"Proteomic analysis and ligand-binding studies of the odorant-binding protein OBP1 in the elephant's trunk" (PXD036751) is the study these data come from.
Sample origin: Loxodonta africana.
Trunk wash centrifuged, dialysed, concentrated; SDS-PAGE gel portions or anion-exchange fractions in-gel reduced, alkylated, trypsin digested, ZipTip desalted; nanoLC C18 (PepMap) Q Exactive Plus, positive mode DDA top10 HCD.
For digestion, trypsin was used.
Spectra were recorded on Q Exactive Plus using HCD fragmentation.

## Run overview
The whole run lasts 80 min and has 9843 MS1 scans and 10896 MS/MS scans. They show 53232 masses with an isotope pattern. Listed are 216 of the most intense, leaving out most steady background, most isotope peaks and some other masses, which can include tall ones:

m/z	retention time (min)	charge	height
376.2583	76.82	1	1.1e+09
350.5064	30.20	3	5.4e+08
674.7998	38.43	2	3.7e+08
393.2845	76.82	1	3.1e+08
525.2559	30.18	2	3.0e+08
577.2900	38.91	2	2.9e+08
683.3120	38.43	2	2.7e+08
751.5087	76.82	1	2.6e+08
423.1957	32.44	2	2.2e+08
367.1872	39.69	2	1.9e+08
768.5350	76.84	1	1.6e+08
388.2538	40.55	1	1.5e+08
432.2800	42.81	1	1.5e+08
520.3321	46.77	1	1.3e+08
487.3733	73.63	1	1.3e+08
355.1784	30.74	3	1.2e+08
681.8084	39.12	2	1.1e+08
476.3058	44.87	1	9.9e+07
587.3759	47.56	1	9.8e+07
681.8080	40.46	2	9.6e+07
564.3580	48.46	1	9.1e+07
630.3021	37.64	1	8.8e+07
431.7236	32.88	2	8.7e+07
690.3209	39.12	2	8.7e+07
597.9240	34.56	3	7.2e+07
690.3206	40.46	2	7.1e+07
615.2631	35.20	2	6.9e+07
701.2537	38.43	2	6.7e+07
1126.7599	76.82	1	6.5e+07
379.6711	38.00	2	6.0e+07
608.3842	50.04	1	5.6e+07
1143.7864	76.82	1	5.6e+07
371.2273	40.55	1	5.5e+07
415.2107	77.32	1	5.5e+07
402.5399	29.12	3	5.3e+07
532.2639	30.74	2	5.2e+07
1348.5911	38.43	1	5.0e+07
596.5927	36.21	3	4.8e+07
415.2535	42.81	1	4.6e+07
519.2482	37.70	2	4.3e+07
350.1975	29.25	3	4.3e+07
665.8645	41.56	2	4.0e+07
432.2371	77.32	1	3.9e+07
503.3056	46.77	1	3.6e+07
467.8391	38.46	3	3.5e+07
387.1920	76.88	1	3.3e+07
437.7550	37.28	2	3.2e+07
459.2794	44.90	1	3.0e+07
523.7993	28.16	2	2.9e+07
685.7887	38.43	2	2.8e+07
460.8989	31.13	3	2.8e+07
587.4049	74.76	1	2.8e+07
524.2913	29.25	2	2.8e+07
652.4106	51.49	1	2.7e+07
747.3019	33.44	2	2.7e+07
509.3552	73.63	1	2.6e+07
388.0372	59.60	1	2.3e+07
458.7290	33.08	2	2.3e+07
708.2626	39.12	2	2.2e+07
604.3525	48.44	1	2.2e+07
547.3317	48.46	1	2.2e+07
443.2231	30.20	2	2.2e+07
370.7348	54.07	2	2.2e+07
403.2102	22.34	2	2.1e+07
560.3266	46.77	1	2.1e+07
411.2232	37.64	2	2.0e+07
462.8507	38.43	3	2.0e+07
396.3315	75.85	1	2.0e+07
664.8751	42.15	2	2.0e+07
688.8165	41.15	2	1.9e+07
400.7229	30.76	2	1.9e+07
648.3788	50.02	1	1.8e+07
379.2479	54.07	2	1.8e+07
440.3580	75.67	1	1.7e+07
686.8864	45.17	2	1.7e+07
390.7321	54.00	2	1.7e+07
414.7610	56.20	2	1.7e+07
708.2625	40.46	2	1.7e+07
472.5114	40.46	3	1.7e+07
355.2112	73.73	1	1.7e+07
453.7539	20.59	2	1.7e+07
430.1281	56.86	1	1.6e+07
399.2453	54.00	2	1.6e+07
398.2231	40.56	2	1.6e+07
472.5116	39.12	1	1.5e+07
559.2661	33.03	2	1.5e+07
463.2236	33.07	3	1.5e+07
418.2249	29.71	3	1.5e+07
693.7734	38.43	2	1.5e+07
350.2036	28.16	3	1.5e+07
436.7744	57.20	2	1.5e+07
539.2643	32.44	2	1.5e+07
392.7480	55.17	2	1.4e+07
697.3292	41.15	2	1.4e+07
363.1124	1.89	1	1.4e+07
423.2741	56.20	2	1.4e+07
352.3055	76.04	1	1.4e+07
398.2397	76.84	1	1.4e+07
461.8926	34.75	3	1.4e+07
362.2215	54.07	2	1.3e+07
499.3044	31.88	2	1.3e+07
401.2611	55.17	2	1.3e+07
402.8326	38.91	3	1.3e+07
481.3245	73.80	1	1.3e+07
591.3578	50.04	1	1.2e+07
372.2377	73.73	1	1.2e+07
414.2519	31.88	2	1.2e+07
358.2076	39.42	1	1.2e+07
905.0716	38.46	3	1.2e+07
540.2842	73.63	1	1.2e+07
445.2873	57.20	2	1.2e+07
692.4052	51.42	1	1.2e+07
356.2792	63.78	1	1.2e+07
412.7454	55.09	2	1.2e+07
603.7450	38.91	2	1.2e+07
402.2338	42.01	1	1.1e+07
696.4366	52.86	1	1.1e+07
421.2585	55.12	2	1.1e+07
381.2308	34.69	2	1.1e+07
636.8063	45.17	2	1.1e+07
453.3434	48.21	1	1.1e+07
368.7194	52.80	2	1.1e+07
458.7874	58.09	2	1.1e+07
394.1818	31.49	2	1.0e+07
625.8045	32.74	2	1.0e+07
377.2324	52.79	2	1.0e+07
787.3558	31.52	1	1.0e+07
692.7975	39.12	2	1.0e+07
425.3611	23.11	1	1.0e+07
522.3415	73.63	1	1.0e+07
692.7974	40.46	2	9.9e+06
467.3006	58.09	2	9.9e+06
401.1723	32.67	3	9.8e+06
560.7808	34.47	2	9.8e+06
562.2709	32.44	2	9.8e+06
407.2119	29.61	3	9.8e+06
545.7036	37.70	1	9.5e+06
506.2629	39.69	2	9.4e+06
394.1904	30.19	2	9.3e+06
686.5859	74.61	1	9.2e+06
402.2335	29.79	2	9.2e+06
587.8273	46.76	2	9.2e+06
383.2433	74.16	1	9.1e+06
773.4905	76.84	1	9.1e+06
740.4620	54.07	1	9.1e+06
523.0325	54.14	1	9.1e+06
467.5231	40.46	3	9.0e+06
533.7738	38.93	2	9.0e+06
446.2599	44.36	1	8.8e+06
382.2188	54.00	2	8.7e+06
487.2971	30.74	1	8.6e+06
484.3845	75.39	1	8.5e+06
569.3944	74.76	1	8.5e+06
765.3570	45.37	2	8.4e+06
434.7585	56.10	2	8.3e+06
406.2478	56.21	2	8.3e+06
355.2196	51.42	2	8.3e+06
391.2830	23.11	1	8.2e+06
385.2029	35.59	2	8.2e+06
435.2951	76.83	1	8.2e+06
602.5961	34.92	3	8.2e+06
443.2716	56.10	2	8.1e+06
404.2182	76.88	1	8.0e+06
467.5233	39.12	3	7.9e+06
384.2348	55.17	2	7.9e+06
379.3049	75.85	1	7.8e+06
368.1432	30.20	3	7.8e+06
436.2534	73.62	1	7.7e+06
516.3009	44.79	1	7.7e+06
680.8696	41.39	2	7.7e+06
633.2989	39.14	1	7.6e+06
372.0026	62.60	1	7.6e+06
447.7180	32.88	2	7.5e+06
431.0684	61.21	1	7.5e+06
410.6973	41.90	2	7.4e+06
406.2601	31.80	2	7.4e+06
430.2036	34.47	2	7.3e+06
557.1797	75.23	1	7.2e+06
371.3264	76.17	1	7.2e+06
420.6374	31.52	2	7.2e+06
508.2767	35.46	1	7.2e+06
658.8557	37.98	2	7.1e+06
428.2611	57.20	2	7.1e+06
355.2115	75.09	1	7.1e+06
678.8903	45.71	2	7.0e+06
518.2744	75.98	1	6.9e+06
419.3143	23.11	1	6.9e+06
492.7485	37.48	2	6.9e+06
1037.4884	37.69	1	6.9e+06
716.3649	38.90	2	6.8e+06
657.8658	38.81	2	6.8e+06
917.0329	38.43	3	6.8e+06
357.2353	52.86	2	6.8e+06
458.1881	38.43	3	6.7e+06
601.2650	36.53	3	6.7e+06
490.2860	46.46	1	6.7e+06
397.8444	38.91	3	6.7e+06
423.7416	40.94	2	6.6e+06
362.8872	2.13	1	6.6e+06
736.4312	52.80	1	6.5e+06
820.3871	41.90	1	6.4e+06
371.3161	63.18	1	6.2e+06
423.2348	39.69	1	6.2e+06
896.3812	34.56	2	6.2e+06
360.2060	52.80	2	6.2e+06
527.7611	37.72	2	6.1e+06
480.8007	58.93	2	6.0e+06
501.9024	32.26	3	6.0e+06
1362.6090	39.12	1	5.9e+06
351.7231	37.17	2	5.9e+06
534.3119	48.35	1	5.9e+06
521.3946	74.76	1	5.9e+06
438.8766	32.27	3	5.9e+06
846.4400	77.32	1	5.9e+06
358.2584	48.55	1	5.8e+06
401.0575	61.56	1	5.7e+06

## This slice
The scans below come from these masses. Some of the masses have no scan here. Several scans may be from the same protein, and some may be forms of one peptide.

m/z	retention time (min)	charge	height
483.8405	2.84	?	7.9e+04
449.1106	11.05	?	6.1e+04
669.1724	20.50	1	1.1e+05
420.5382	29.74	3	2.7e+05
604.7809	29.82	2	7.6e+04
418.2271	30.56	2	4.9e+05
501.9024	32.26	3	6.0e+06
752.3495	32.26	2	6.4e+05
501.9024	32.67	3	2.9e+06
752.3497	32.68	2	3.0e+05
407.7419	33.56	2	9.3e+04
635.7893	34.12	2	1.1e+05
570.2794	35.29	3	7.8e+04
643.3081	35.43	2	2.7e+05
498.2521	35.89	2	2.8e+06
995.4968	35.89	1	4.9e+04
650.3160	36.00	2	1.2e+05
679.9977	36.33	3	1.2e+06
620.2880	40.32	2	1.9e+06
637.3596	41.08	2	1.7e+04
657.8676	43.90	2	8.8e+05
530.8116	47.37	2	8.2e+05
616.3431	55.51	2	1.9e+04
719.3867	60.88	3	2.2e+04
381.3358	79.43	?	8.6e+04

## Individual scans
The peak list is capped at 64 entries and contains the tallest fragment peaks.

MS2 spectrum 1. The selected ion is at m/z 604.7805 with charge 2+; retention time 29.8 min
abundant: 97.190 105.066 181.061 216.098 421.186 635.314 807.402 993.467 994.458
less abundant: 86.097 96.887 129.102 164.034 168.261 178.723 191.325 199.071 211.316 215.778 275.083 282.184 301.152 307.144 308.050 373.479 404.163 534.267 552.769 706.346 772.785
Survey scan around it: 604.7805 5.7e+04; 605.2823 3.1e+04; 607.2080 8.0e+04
Peptide: SQGETATINC(cam)K
Est. probability: 0.75
Fragment assignments: 86.097 [immonium L/I], 129.102 [y1-H2O], 199.071 [b2-NH3], 216.098 [b2], 275.083 [internal NC(cam)], 307.144 [y2], 404.163 [y3-NH3], 421.186 [y3], 534.267 [y4], 635.314 [y5], 706.346 [y6], 807.402 [y7], 993.467 [y9]

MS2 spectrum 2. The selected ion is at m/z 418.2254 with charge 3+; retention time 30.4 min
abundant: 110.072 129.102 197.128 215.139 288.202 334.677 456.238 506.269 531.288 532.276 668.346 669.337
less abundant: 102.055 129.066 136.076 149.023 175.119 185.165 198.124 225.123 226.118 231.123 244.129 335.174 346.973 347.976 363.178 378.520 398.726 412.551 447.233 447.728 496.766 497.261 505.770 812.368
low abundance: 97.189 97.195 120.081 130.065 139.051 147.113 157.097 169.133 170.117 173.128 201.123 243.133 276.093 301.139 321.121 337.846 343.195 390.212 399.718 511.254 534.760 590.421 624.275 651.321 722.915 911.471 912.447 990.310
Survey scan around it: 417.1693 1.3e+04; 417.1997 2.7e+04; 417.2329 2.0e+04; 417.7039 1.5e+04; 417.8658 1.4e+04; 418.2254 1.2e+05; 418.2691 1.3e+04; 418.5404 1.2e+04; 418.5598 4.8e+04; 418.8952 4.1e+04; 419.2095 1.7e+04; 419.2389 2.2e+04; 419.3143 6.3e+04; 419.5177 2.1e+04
Peptide: EIVN(deam)KHNELR
Est. probability: 0.99
Source protein: Cysteine rich secretory protein 2 (CRISP2, G3SW28)
Fragment assignments: 102.055 [a1], 110.072 [immonium H], 175.119 [y1], 215.139 [a2], 225.123 [b2-H2O], 243.133 [b2], 244.129 [internal N(deam)K], 288.202 [y2], 334.677 [y5^2+], 343.195 [internal VN(deam)K], 390.212 [y6-NH3^2+], 398.726 [y6^2+], 412.551 [precursor-NH3^3+], 447.233 [y7-H2O^2+], 447.728 [y7-NH3^2+], 456.238 [y7^2+], 496.766 [y8-H2O^2+], 497.261 [y8-NH3^2+], 505.770 [y8^2+], 531.288 [y4], 651.321 [y5-NH3], 668.346 [y5], 911.471 [y7]

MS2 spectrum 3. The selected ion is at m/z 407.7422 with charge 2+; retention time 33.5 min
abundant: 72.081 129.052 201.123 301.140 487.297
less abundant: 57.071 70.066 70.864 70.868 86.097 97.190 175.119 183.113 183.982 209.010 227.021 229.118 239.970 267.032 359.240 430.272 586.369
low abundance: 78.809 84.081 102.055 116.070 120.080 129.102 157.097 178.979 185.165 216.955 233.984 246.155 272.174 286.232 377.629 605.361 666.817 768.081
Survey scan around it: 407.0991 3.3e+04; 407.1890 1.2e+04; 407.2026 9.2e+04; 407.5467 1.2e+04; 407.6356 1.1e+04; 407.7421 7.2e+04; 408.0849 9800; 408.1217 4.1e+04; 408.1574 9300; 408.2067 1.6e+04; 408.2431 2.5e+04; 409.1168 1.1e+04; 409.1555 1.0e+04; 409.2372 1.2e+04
Peptide: EVVGALAR
Est. probability: 0.99
Source protein: Lipocalin/cytosolic fatty-acid binding domain-containing protein (G3UMG1)
Fragment assignments: 72.081 [immonium V], 86.097 [immonium L/I], 102.055 [a1], 175.119 [y1], 201.123 [a2], 229.118 [b2], 246.155 [y2], 359.240 [y3], 430.272 [y4], 487.297 [y5], 586.369 [y6]

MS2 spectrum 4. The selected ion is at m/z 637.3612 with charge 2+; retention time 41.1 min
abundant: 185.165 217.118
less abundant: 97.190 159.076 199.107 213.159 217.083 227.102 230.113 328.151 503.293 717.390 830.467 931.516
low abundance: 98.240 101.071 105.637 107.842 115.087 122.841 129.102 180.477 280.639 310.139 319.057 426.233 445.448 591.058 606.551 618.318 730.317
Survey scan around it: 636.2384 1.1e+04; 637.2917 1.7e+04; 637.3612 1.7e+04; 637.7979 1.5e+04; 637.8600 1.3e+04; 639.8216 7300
Peptide: TGAITLVN(deam)QVTR
Est. probability: 0.95
Source protein: Desmoglein 1 (DSG1, G3TJF5)
Fragment assignments: 101.071 [immonium Q], 159.076 [b2], 230.113 [b3], 426.233 [b5-H2O], 503.293 [y4], 618.318 [y5], 717.390 [y6], 830.467 [y7], 931.516 [y8]

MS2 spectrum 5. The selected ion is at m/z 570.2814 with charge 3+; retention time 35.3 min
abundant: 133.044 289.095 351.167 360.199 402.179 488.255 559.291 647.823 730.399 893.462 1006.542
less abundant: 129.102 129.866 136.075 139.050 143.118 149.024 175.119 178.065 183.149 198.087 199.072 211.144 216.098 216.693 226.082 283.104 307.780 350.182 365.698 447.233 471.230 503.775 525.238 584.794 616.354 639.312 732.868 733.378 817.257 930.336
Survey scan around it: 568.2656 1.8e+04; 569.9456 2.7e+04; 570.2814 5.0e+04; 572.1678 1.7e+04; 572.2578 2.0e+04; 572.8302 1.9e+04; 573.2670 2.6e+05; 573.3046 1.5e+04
Peptide: ENGIC(cam)QLYNKQGQR isolated at M+1
Est. probability: 0.99
Source protein: Lipocalin/cytosolic fatty-acid binding domain-containing protein (G3UMG1)
Fragment assignments: 133.044 [immonium C(cam)], 136.075 [immonium Y], 175.119 [y1], 216.098 [a2], 226.082 [b2-H2O], 283.104 [b3-H2O], 289.095 [internal C(cam)Q], 360.199 [y3], 365.698 [y6^2+], 402.179 [internal IC(cam)Q], 447.233 [y7^2+], 471.230 [y4-NH3], 488.255 [y4], 503.775 [y8^2+], 559.291 [y9-NH3^2+], 616.354 [y5], 639.312 [y10-NH3^2+], 647.823 [y10^2+], 730.399 [y6], 732.868 [y12^2+], 893.462 [y7], 1006.542 [y8]

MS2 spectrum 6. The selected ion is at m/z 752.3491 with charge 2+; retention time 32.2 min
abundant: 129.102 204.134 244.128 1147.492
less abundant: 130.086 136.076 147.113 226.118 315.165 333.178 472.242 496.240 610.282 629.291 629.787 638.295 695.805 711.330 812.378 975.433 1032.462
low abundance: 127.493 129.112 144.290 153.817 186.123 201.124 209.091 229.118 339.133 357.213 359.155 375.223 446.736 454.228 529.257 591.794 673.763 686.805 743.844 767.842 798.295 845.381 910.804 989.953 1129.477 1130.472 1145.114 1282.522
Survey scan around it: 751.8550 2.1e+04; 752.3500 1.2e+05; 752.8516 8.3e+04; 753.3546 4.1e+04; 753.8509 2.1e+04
Peptide: IDKN(deam)GYTTNYEGK
Est. probability: 0.99
Source protein: a variant or close relative of Lipocalin/cytosolic fatty-acid binding domain-containing protein (G3UMG1)
Fragment assignments: 129.102 [y1-H2O], 130.086 [y1-NH3], 136.076 [immonium Y], 147.113 [y1], 186.123 [y2-H2O], 201.124 [a2], 204.134 [y2], 229.118 [b2], 244.128 [internal DK], 315.165 [y3-H2O], 333.178 [y3], 357.213 [b3], 359.155 [internal DKN(deam)], 454.228 [b4-H2O], 472.242 [b4], 496.240 [y4], 529.257 [b5], 610.282 [y5], 629.291 [y11-H2O^2+], 629.787 [y11-NH3^2+], 638.295 [y11^2+], 686.805 [y12-H2O^2+], 695.805 [y12^2+], 711.330 [y6], 743.844 [precursor-NH3^2+], 812.378 [y7], 975.433 [y8], 1032.462 [y9], 1129.477 [y10-H2O], 1130.472 [y10-NH3], 1147.492 [y10]

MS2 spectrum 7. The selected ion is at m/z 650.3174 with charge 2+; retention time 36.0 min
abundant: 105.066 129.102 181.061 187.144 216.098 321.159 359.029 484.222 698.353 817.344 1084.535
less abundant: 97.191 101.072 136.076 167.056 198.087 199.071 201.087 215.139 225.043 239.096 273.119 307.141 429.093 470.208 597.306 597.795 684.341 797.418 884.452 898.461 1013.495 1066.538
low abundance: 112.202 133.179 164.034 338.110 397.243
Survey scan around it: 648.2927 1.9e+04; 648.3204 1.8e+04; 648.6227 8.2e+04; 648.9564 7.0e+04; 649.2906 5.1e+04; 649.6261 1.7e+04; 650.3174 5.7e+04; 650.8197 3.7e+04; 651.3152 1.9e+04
Peptide: SQGETLTIYC(cam)K
Est. probability: 0.75
Fragment assignments: 101.072 [immonium Q], 129.102 [y1-H2O], 136.076 [immonium Y], 198.087 [b2-H2O], 199.071 [b2-NH3], 216.098 [b2], 273.119 [b3], 307.141 [y2], 470.208 [y3], 597.795 [y10-H2O^2+], 684.341 [y5], 797.418 [y6], 898.461 [y7], 1066.538 [y9-H2O], 1084.535 [y9]

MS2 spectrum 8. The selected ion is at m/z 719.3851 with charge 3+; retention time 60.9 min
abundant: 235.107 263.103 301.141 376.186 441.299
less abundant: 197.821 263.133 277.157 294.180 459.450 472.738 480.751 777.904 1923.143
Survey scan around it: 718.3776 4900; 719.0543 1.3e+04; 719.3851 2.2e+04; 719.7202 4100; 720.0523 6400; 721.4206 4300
Peptide: DFLLIYVINKNEEGNVFK isolated at M+1
Est. probability: 0.45
Source protein: a variant or close relative of Lipocalin/cytosolic fatty-acid binding domain-containing protein (G3UMG1), if the peptide is right
Fragment assignments: 235.107 [a2], 263.103 [b2], 277.157 [y2-NH3], 294.180 [y2], 376.186 [b3]

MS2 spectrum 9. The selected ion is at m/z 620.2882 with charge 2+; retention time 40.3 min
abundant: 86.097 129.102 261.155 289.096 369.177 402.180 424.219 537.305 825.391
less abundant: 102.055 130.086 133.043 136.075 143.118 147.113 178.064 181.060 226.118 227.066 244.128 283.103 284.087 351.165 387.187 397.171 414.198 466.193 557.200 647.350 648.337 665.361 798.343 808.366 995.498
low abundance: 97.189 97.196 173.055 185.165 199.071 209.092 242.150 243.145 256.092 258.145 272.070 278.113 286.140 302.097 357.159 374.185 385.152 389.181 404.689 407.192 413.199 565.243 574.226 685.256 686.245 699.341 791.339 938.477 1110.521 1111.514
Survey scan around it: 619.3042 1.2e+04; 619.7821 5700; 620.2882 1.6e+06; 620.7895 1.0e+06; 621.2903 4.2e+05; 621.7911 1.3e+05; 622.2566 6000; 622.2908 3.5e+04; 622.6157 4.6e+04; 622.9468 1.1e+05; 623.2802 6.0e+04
Peptide: EN(deam)GIC(cam)QLYNK
Est. probability: 0.99
Source protein: Lipocalin/cytosolic fatty-acid binding domain-containing protein (G3UMG1)
Fragment assignments: 86.097 [immonium L/I], 102.055 [a1], 129.102 [y1-H2O], 130.086 [y1-NH3], 133.043 [immonium C(cam)], 136.075 [immonium Y], 147.113 [y1], 173.055 [internal N(deam)G], 227.066 [b2-H2O], 242.150 [internal QL], 243.145 [y2-H2O], 244.128 [y2-NH3], 261.155 [y2], 278.113 [internal YN], 284.087 [b3-H2O], 286.140 [internal N(deam)GI], 289.096 [internal C(cam)Q], 302.097 [b3], 397.171 [b4-H2O], 402.180 [internal IC(cam)Q], 404.689 [y6-NH3^2+], 407.192 [y3-NH3], 413.199 [y6^2+], 424.219 [y3], 537.305 [y4], 557.200 [b5-H2O], 565.243 [internal C(cam)QLY], 648.337 [y5-NH3], 665.361 [y5], 685.256 [b6-H2O], 686.245 [b6-NH3], 798.343 [b7-H2O], 808.366 [y6-NH3], 825.391 [y6], 938.477 [y7], 995.498 [y8], 1110.521 [y9]

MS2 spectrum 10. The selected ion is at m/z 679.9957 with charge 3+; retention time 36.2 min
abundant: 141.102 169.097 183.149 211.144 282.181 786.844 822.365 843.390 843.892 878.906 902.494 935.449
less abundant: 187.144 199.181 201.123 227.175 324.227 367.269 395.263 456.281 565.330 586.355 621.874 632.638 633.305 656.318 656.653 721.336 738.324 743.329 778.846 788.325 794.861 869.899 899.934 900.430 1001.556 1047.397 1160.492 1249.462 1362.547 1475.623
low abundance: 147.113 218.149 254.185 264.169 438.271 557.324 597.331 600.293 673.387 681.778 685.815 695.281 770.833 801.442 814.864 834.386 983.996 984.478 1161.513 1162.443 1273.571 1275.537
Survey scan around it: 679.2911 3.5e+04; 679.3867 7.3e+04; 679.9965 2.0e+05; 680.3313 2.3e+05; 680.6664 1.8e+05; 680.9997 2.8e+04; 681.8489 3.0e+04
Peptide: LPAISDQDM(ox)NAYLAEQSR
Est. probability: 0.60
Source protein: Plexin-A2 (PLXNA2, G5E6X7), if the peptide is right
Fragment assignments: 183.149 [a2], 211.144 [b2], 254.185 [a3], 264.169 [b3-H2O], 282.181 [b3], 395.263 [b4], 597.331 [b6], 721.336 [y12^2+], 778.846 [y13^2+], 822.365 [y14^2+], 869.899 [y15-H2O^2+], 878.906 [y15^2+]

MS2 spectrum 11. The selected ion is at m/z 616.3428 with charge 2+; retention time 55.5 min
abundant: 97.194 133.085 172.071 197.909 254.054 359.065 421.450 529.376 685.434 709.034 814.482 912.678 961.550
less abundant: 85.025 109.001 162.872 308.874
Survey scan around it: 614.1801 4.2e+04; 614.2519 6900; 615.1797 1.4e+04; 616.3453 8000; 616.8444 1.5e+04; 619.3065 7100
Peptide: GNVFEVVGALAR
Est. probability: 0.90
Source protein: Lipocalin/cytosolic fatty-acid binding domain-containing protein (G3UMG1)
Fragment assignments: 172.071 [b2], 685.434 [y7], 814.482 [y8], 961.550 [y9]

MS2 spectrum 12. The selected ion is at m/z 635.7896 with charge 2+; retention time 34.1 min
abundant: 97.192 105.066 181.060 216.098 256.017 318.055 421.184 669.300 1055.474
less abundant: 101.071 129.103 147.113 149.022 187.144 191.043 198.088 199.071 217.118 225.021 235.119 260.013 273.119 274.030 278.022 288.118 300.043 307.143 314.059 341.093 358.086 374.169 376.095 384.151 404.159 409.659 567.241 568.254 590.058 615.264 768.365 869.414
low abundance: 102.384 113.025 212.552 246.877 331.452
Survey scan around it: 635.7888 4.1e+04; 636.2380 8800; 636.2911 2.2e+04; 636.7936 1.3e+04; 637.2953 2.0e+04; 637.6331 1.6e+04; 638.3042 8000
Peptide: SQGETVTFNC(cam)K
Est. probability: 0.75
Fragment assignments: 101.071 [immonium Q], 129.103 [y1-H2O], 147.113 [y1], 198.088 [b2-H2O], 199.071 [b2-NH3], 216.098 [b2], 273.119 [b3], 288.118 [internal GET], 307.143 [y2], 384.151 [b4-H2O], 404.159 [y3-NH3], 421.184 [y3], 568.254 [y4], 669.300 [y5], 768.365 [y6], 869.414 [y7], 1055.474 [y9]

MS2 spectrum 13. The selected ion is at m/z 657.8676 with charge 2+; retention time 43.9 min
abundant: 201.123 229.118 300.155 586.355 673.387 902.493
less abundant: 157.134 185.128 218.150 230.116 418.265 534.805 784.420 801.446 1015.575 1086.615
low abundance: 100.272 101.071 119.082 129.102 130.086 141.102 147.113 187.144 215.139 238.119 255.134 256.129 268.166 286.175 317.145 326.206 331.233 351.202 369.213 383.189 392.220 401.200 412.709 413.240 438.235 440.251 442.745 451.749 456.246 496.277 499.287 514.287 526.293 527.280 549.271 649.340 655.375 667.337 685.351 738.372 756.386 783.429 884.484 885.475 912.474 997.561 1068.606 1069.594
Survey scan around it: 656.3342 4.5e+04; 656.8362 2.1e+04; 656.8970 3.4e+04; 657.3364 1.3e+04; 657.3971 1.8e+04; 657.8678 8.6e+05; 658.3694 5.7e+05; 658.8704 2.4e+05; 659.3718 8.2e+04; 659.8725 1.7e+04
Peptide: DIALTQSPASLAK
Est. probability: 0.75
Fragment assignments: 101.071 [immonium Q], 129.102 [y1-H2O], 130.086 [y1-NH3], 147.113 [y1], 157.134 [internal IA-CO], 185.128 [internal IA], 187.144 [internal LT-CO], 201.123 [a2], 215.139 [internal LT], 218.150 [y2], 229.118 [b2], 238.119 [internal SPA-H2O], 256.129 [internal SPA], 268.166 [internal ALT-H2O], 286.175 [internal ALT], 300.155 [b3], 317.145 [internal TQS], 331.233 [y3], 369.213 [internal PASL], 392.220 [y8-H2O^2+], 413.240 [b4], 418.265 [y4], 440.251 [internal PASLA], 442.745 [y9-H2O^2+], 451.749 [y9^2+], 496.277 [b5-H2O], 499.287 [y10-H2O^2+], 514.287 [b5], 534.805 [y11-H2O^2+], 586.355 [y6], 655.375 [y7-H2O], 673.387 [y7], 783.429 [y8-H2O], 784.420 [y8-NH3], 801.446 [y8], 884.484 [y9-H2O], 885.475 [y9-NH3], 902.493 [y9], 997.561 [y10-H2O], 1015.575 [y10], 1068.606 [y11-H2O], 1069.594 [y11-NH3], 1086.615 [y11]

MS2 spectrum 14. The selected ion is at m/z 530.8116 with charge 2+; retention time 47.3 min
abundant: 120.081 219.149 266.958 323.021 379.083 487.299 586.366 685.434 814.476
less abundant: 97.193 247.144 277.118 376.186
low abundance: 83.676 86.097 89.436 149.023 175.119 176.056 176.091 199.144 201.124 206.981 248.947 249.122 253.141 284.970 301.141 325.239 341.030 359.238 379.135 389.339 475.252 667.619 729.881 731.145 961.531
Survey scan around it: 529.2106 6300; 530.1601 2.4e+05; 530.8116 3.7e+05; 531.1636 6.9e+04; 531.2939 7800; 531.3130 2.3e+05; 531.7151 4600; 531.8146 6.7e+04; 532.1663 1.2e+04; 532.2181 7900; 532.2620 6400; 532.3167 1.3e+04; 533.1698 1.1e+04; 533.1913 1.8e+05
Against scan 3, this peptide measures about 246.14 Da heavier. The peaks in common include that scan's y1, y3, y5 and y6. Moved by the same mass: that scan's b2 to 475.252 (b4 here).
Peptide: VFEVVGALAR
Est. probability: 0.99
Source protein: Lipocalin/cytosolic fatty-acid binding domain-containing protein (G3UMG1)
Fragment assignments: 86.097 [immonium L/I], 120.081 [immonium F], 175.119 [y1], 199.144 [internal VV], 219.149 [a2], 247.144 [b2], 249.122 [internal FE-CO], 277.118 [internal FE], 359.238 [y3], 376.186 [b3], 475.252 [b4], 487.299 [y5], 586.366 [y6], 685.434 [y7], 814.476 [y8]

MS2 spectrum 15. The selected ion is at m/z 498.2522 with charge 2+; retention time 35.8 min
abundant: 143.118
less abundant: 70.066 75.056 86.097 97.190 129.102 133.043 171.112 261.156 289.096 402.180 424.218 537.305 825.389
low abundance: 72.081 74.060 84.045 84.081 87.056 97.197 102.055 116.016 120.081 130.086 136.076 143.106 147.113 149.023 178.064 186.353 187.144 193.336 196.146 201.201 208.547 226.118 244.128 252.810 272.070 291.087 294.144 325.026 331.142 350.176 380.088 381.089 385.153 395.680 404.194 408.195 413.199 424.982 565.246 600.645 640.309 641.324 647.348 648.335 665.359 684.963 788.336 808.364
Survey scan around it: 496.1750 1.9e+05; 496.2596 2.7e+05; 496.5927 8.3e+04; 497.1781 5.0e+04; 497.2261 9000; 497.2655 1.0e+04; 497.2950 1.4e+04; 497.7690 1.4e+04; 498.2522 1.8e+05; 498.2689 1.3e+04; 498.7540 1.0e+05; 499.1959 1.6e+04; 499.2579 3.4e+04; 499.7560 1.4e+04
Relative to scan 9, this peptide measures about 244.07 Da lighter. The peaks in common include that scan's y1, y2, y3, y4, y5, y6 and y6^2+.
Peptide: GIC(cam)QLYNK
Est. probability: 0.99
Source protein: Lipocalin/cytosolic fatty-acid binding domain-containing protein (G3UMG1)
Fragment assignments: 84.045 [immonium Q-NH3], 84.081 [immonium K-NH3], 86.097 [immonium L/I], 87.056 [immonium N], 129.102 [y1-H2O], 130.086 [y1-NH3], 133.043 [immonium C(cam)], 136.076 [immonium Y], 143.118 [a2], 147.113 [y1], 171.112 [b2], 244.128 [y2-NH3], 261.156 [y2], 289.096 [internal C(cam)Q], 331.142 [b3], 402.180 [internal IC(cam)Q], 413.199 [y6^2+], 424.218 [y3], 537.305 [y4], 565.246 [internal C(cam)QLY], 648.335 [y5-NH3], 665.359 [y5], 808.364 [y6-NH3], 825.389 [y6]

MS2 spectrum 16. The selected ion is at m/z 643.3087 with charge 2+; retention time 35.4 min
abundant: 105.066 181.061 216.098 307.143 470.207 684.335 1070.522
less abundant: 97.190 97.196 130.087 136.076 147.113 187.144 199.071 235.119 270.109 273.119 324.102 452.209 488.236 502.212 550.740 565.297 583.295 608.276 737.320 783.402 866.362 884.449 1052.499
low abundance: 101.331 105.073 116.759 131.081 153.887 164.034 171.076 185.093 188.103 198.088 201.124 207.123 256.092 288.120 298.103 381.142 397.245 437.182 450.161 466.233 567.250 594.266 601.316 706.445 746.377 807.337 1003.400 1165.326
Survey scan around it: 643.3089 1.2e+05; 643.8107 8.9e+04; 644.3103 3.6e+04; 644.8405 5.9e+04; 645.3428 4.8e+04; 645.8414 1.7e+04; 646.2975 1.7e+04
Peptide: SQGETVTIYC(cam)K
Est. probability: 0.75
Fragment assignments: 130.087 [y1-NH3], 136.076 [immonium Y], 147.113 [y1], 188.103 [a2], 198.088 [b2-H2O], 199.071 [b2-NH3], 201.124 [internal TV], 216.098 [b2], 256.092 [b3-NH3], 270.109 [internal GET-H2O], 273.119 [b3], 288.120 [internal GET], 307.143 [y2], 324.102 [internal YC(cam)], 437.182 [internal IYC(cam)], 470.207 [y3], 583.295 [y4], 684.335 [y5], 783.402 [y6], 884.449 [y7], 1052.499 [y9-H2O], 1070.522 [y9]

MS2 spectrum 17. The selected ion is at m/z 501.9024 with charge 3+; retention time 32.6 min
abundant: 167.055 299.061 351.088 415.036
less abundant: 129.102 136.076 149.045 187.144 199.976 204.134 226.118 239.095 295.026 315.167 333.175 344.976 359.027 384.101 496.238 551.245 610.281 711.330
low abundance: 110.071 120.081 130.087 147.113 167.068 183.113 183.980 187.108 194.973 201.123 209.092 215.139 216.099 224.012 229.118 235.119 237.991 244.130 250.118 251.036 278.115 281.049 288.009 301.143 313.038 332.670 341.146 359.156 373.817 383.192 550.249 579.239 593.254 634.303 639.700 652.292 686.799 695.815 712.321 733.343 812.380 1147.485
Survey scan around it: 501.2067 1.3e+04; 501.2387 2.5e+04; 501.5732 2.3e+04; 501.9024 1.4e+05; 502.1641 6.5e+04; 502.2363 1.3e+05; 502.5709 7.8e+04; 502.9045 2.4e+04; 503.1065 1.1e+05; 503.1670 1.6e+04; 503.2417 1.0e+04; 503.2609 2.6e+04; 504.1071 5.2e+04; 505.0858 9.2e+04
The same neutral mass as scan 6, in a different charge state and at about the same time. Shared peaks include that scan's y2, y3, y4, y5, y6, y7, y10 and y12^2+.
Peptide: IDKN(deam)GYTTNYEGK
Est. probability: 0.95
Source protein: a variant or close relative of Lipocalin/cytosolic fatty-acid binding domain-containing protein (G3UMG1)
Fragment assignments: 129.102 [y1-H2O], 130.087 [y1-NH3], 136.076 [immonium Y], 147.113 [y1], 187.108 [y2-NH3], 201.123 [a2], 204.134 [y2], 229.118 [b2], 315.167 [y3-H2O], 333.175 [y3], 359.156 [internal DKN(deam)], 496.238 [y4], 593.254 [y5-NH3], 610.281 [y5], 686.799 [y12-H2O^2+], 695.815 [y12^2+], 711.330 [y6], 812.380 [y7], 1147.485 [y10]

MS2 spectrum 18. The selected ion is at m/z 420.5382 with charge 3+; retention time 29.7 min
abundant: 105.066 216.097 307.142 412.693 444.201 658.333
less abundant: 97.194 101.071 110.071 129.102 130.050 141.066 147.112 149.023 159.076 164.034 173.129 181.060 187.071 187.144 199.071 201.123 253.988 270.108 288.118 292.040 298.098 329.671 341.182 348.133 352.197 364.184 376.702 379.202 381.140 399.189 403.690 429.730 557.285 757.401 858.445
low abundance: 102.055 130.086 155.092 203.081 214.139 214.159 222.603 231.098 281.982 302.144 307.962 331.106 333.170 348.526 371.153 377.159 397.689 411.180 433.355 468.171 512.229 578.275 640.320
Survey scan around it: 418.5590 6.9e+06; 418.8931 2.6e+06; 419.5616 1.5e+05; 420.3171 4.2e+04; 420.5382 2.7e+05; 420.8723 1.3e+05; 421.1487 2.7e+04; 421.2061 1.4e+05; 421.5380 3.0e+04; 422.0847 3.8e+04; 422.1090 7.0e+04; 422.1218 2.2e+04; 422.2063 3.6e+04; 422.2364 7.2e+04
Peptide: SQGETVTIHC(cam)K
Est. probability: 0.75
Fragment assignments: 101.071 [immonium Q], 102.055 [immonium E], 110.071 [immonium H], 129.102 [y1-H2O], 130.086 [y1-NH3], 147.112 [y1], 199.071 [b2-NH3], 216.097 [b2], 222.603 [y3^2+], 270.108 [internal GET-H2O], 288.118 [internal GET], 307.142 [y2], 329.671 [y5^2+], 352.197 [internal TIH], 379.202 [y6^2+], 411.180 [internal IHC(cam)], 429.730 [y7^2+], 444.201 [y3], 512.229 [internal TIHC(cam)], 557.285 [y4], 578.275 [y10-NH3^2+], 640.320 [y5-H2O], 658.333 [y5], 757.401 [y6], 858.445 [y7]

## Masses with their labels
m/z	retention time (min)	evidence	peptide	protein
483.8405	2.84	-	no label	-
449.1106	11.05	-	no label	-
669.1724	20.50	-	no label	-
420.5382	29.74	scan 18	SQGETVTIHC(cam)K (uncertain)	-
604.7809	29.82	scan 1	SQGETATINC(cam)K (uncertain)	-
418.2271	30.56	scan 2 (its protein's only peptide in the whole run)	EIVN(deam)KHNELR	CRISP2 (rests on one peptide)
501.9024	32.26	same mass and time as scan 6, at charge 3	IDKN(deam)GYTTNYEGK	a variant or close relative of Lipocalin/cytosolic fatty-acid binding domain-containing protein (G3UMG1)
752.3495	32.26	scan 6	IDKN(deam)GYTTNYEGK	a variant or close relative of Lipocalin/cytosolic fatty-acid binding domain-containing protein (G3UMG1)
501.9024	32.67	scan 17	IDKN(deam)GYTTNYEGK	a variant or close relative of Lipocalin/cytosolic fatty-acid binding domain-containing protein (G3UMG1)
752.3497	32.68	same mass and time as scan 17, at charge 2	IDKN(deam)GYTTNYEGK	a variant or close relative of Lipocalin/cytosolic fatty-acid binding domain-containing protein (G3UMG1)
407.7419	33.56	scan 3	EVVGALAR	Lipocalin/cytosolic fatty-acid binding domain-containing protein (G3UMG1)
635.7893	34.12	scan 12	SQGETVTFNC(cam)K (uncertain)	-
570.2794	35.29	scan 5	ENGIC(cam)QLYNKQGQR isolated at M+1	Lipocalin/cytosolic fatty-acid binding domain-containing protein (G3UMG1)
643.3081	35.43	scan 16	SQGETVTIYC(cam)K (uncertain)	-
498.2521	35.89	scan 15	GIC(cam)QLYNK	Lipocalin/cytosolic fatty-acid binding domain-containing protein (G3UMG1)
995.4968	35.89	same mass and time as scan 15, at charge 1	GIC(cam)QLYNK	Lipocalin/cytosolic fatty-acid binding domain-containing protein (G3UMG1)
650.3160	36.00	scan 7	SQGETLTIYC(cam)K (uncertain)	-
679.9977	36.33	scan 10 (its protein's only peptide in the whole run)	LPAISDQDM(ox)NAYLAEQSR (uncertain)	PLXNA2, if the peptide is right (rests on one peptide)
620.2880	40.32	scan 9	EN(deam)GIC(cam)QLYNK	Lipocalin/cytosolic fatty-acid binding domain-containing protein (G3UMG1)
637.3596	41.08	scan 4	TGAITLVN(deam)QVTR	DSG1
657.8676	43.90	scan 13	DIALTQSPASLAK (uncertain)	-
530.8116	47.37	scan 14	VFEVVGALAR	Lipocalin/cytosolic fatty-acid binding domain-containing protein (G3UMG1)
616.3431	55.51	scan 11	GNVFEVVGALAR	Lipocalin/cytosolic fatty-acid binding domain-containing protein (G3UMG1)
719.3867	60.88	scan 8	DFLLIYVINKNEEGNVFK isolated at M+1 (only a guess)	a variant or close relative of Lipocalin/cytosolic fatty-acid binding domain-containing protein (G3UMG1), if the peptide is right
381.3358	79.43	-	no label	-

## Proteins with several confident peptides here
- Scans 3, 5, 6, 9, 11, 14, 15 and 17: 7 peptides of Lipocalin/cytosolic fatty-acid binding domain-containing protein (G3UMG1) or of its close relatives. Scan 8 may belong here too.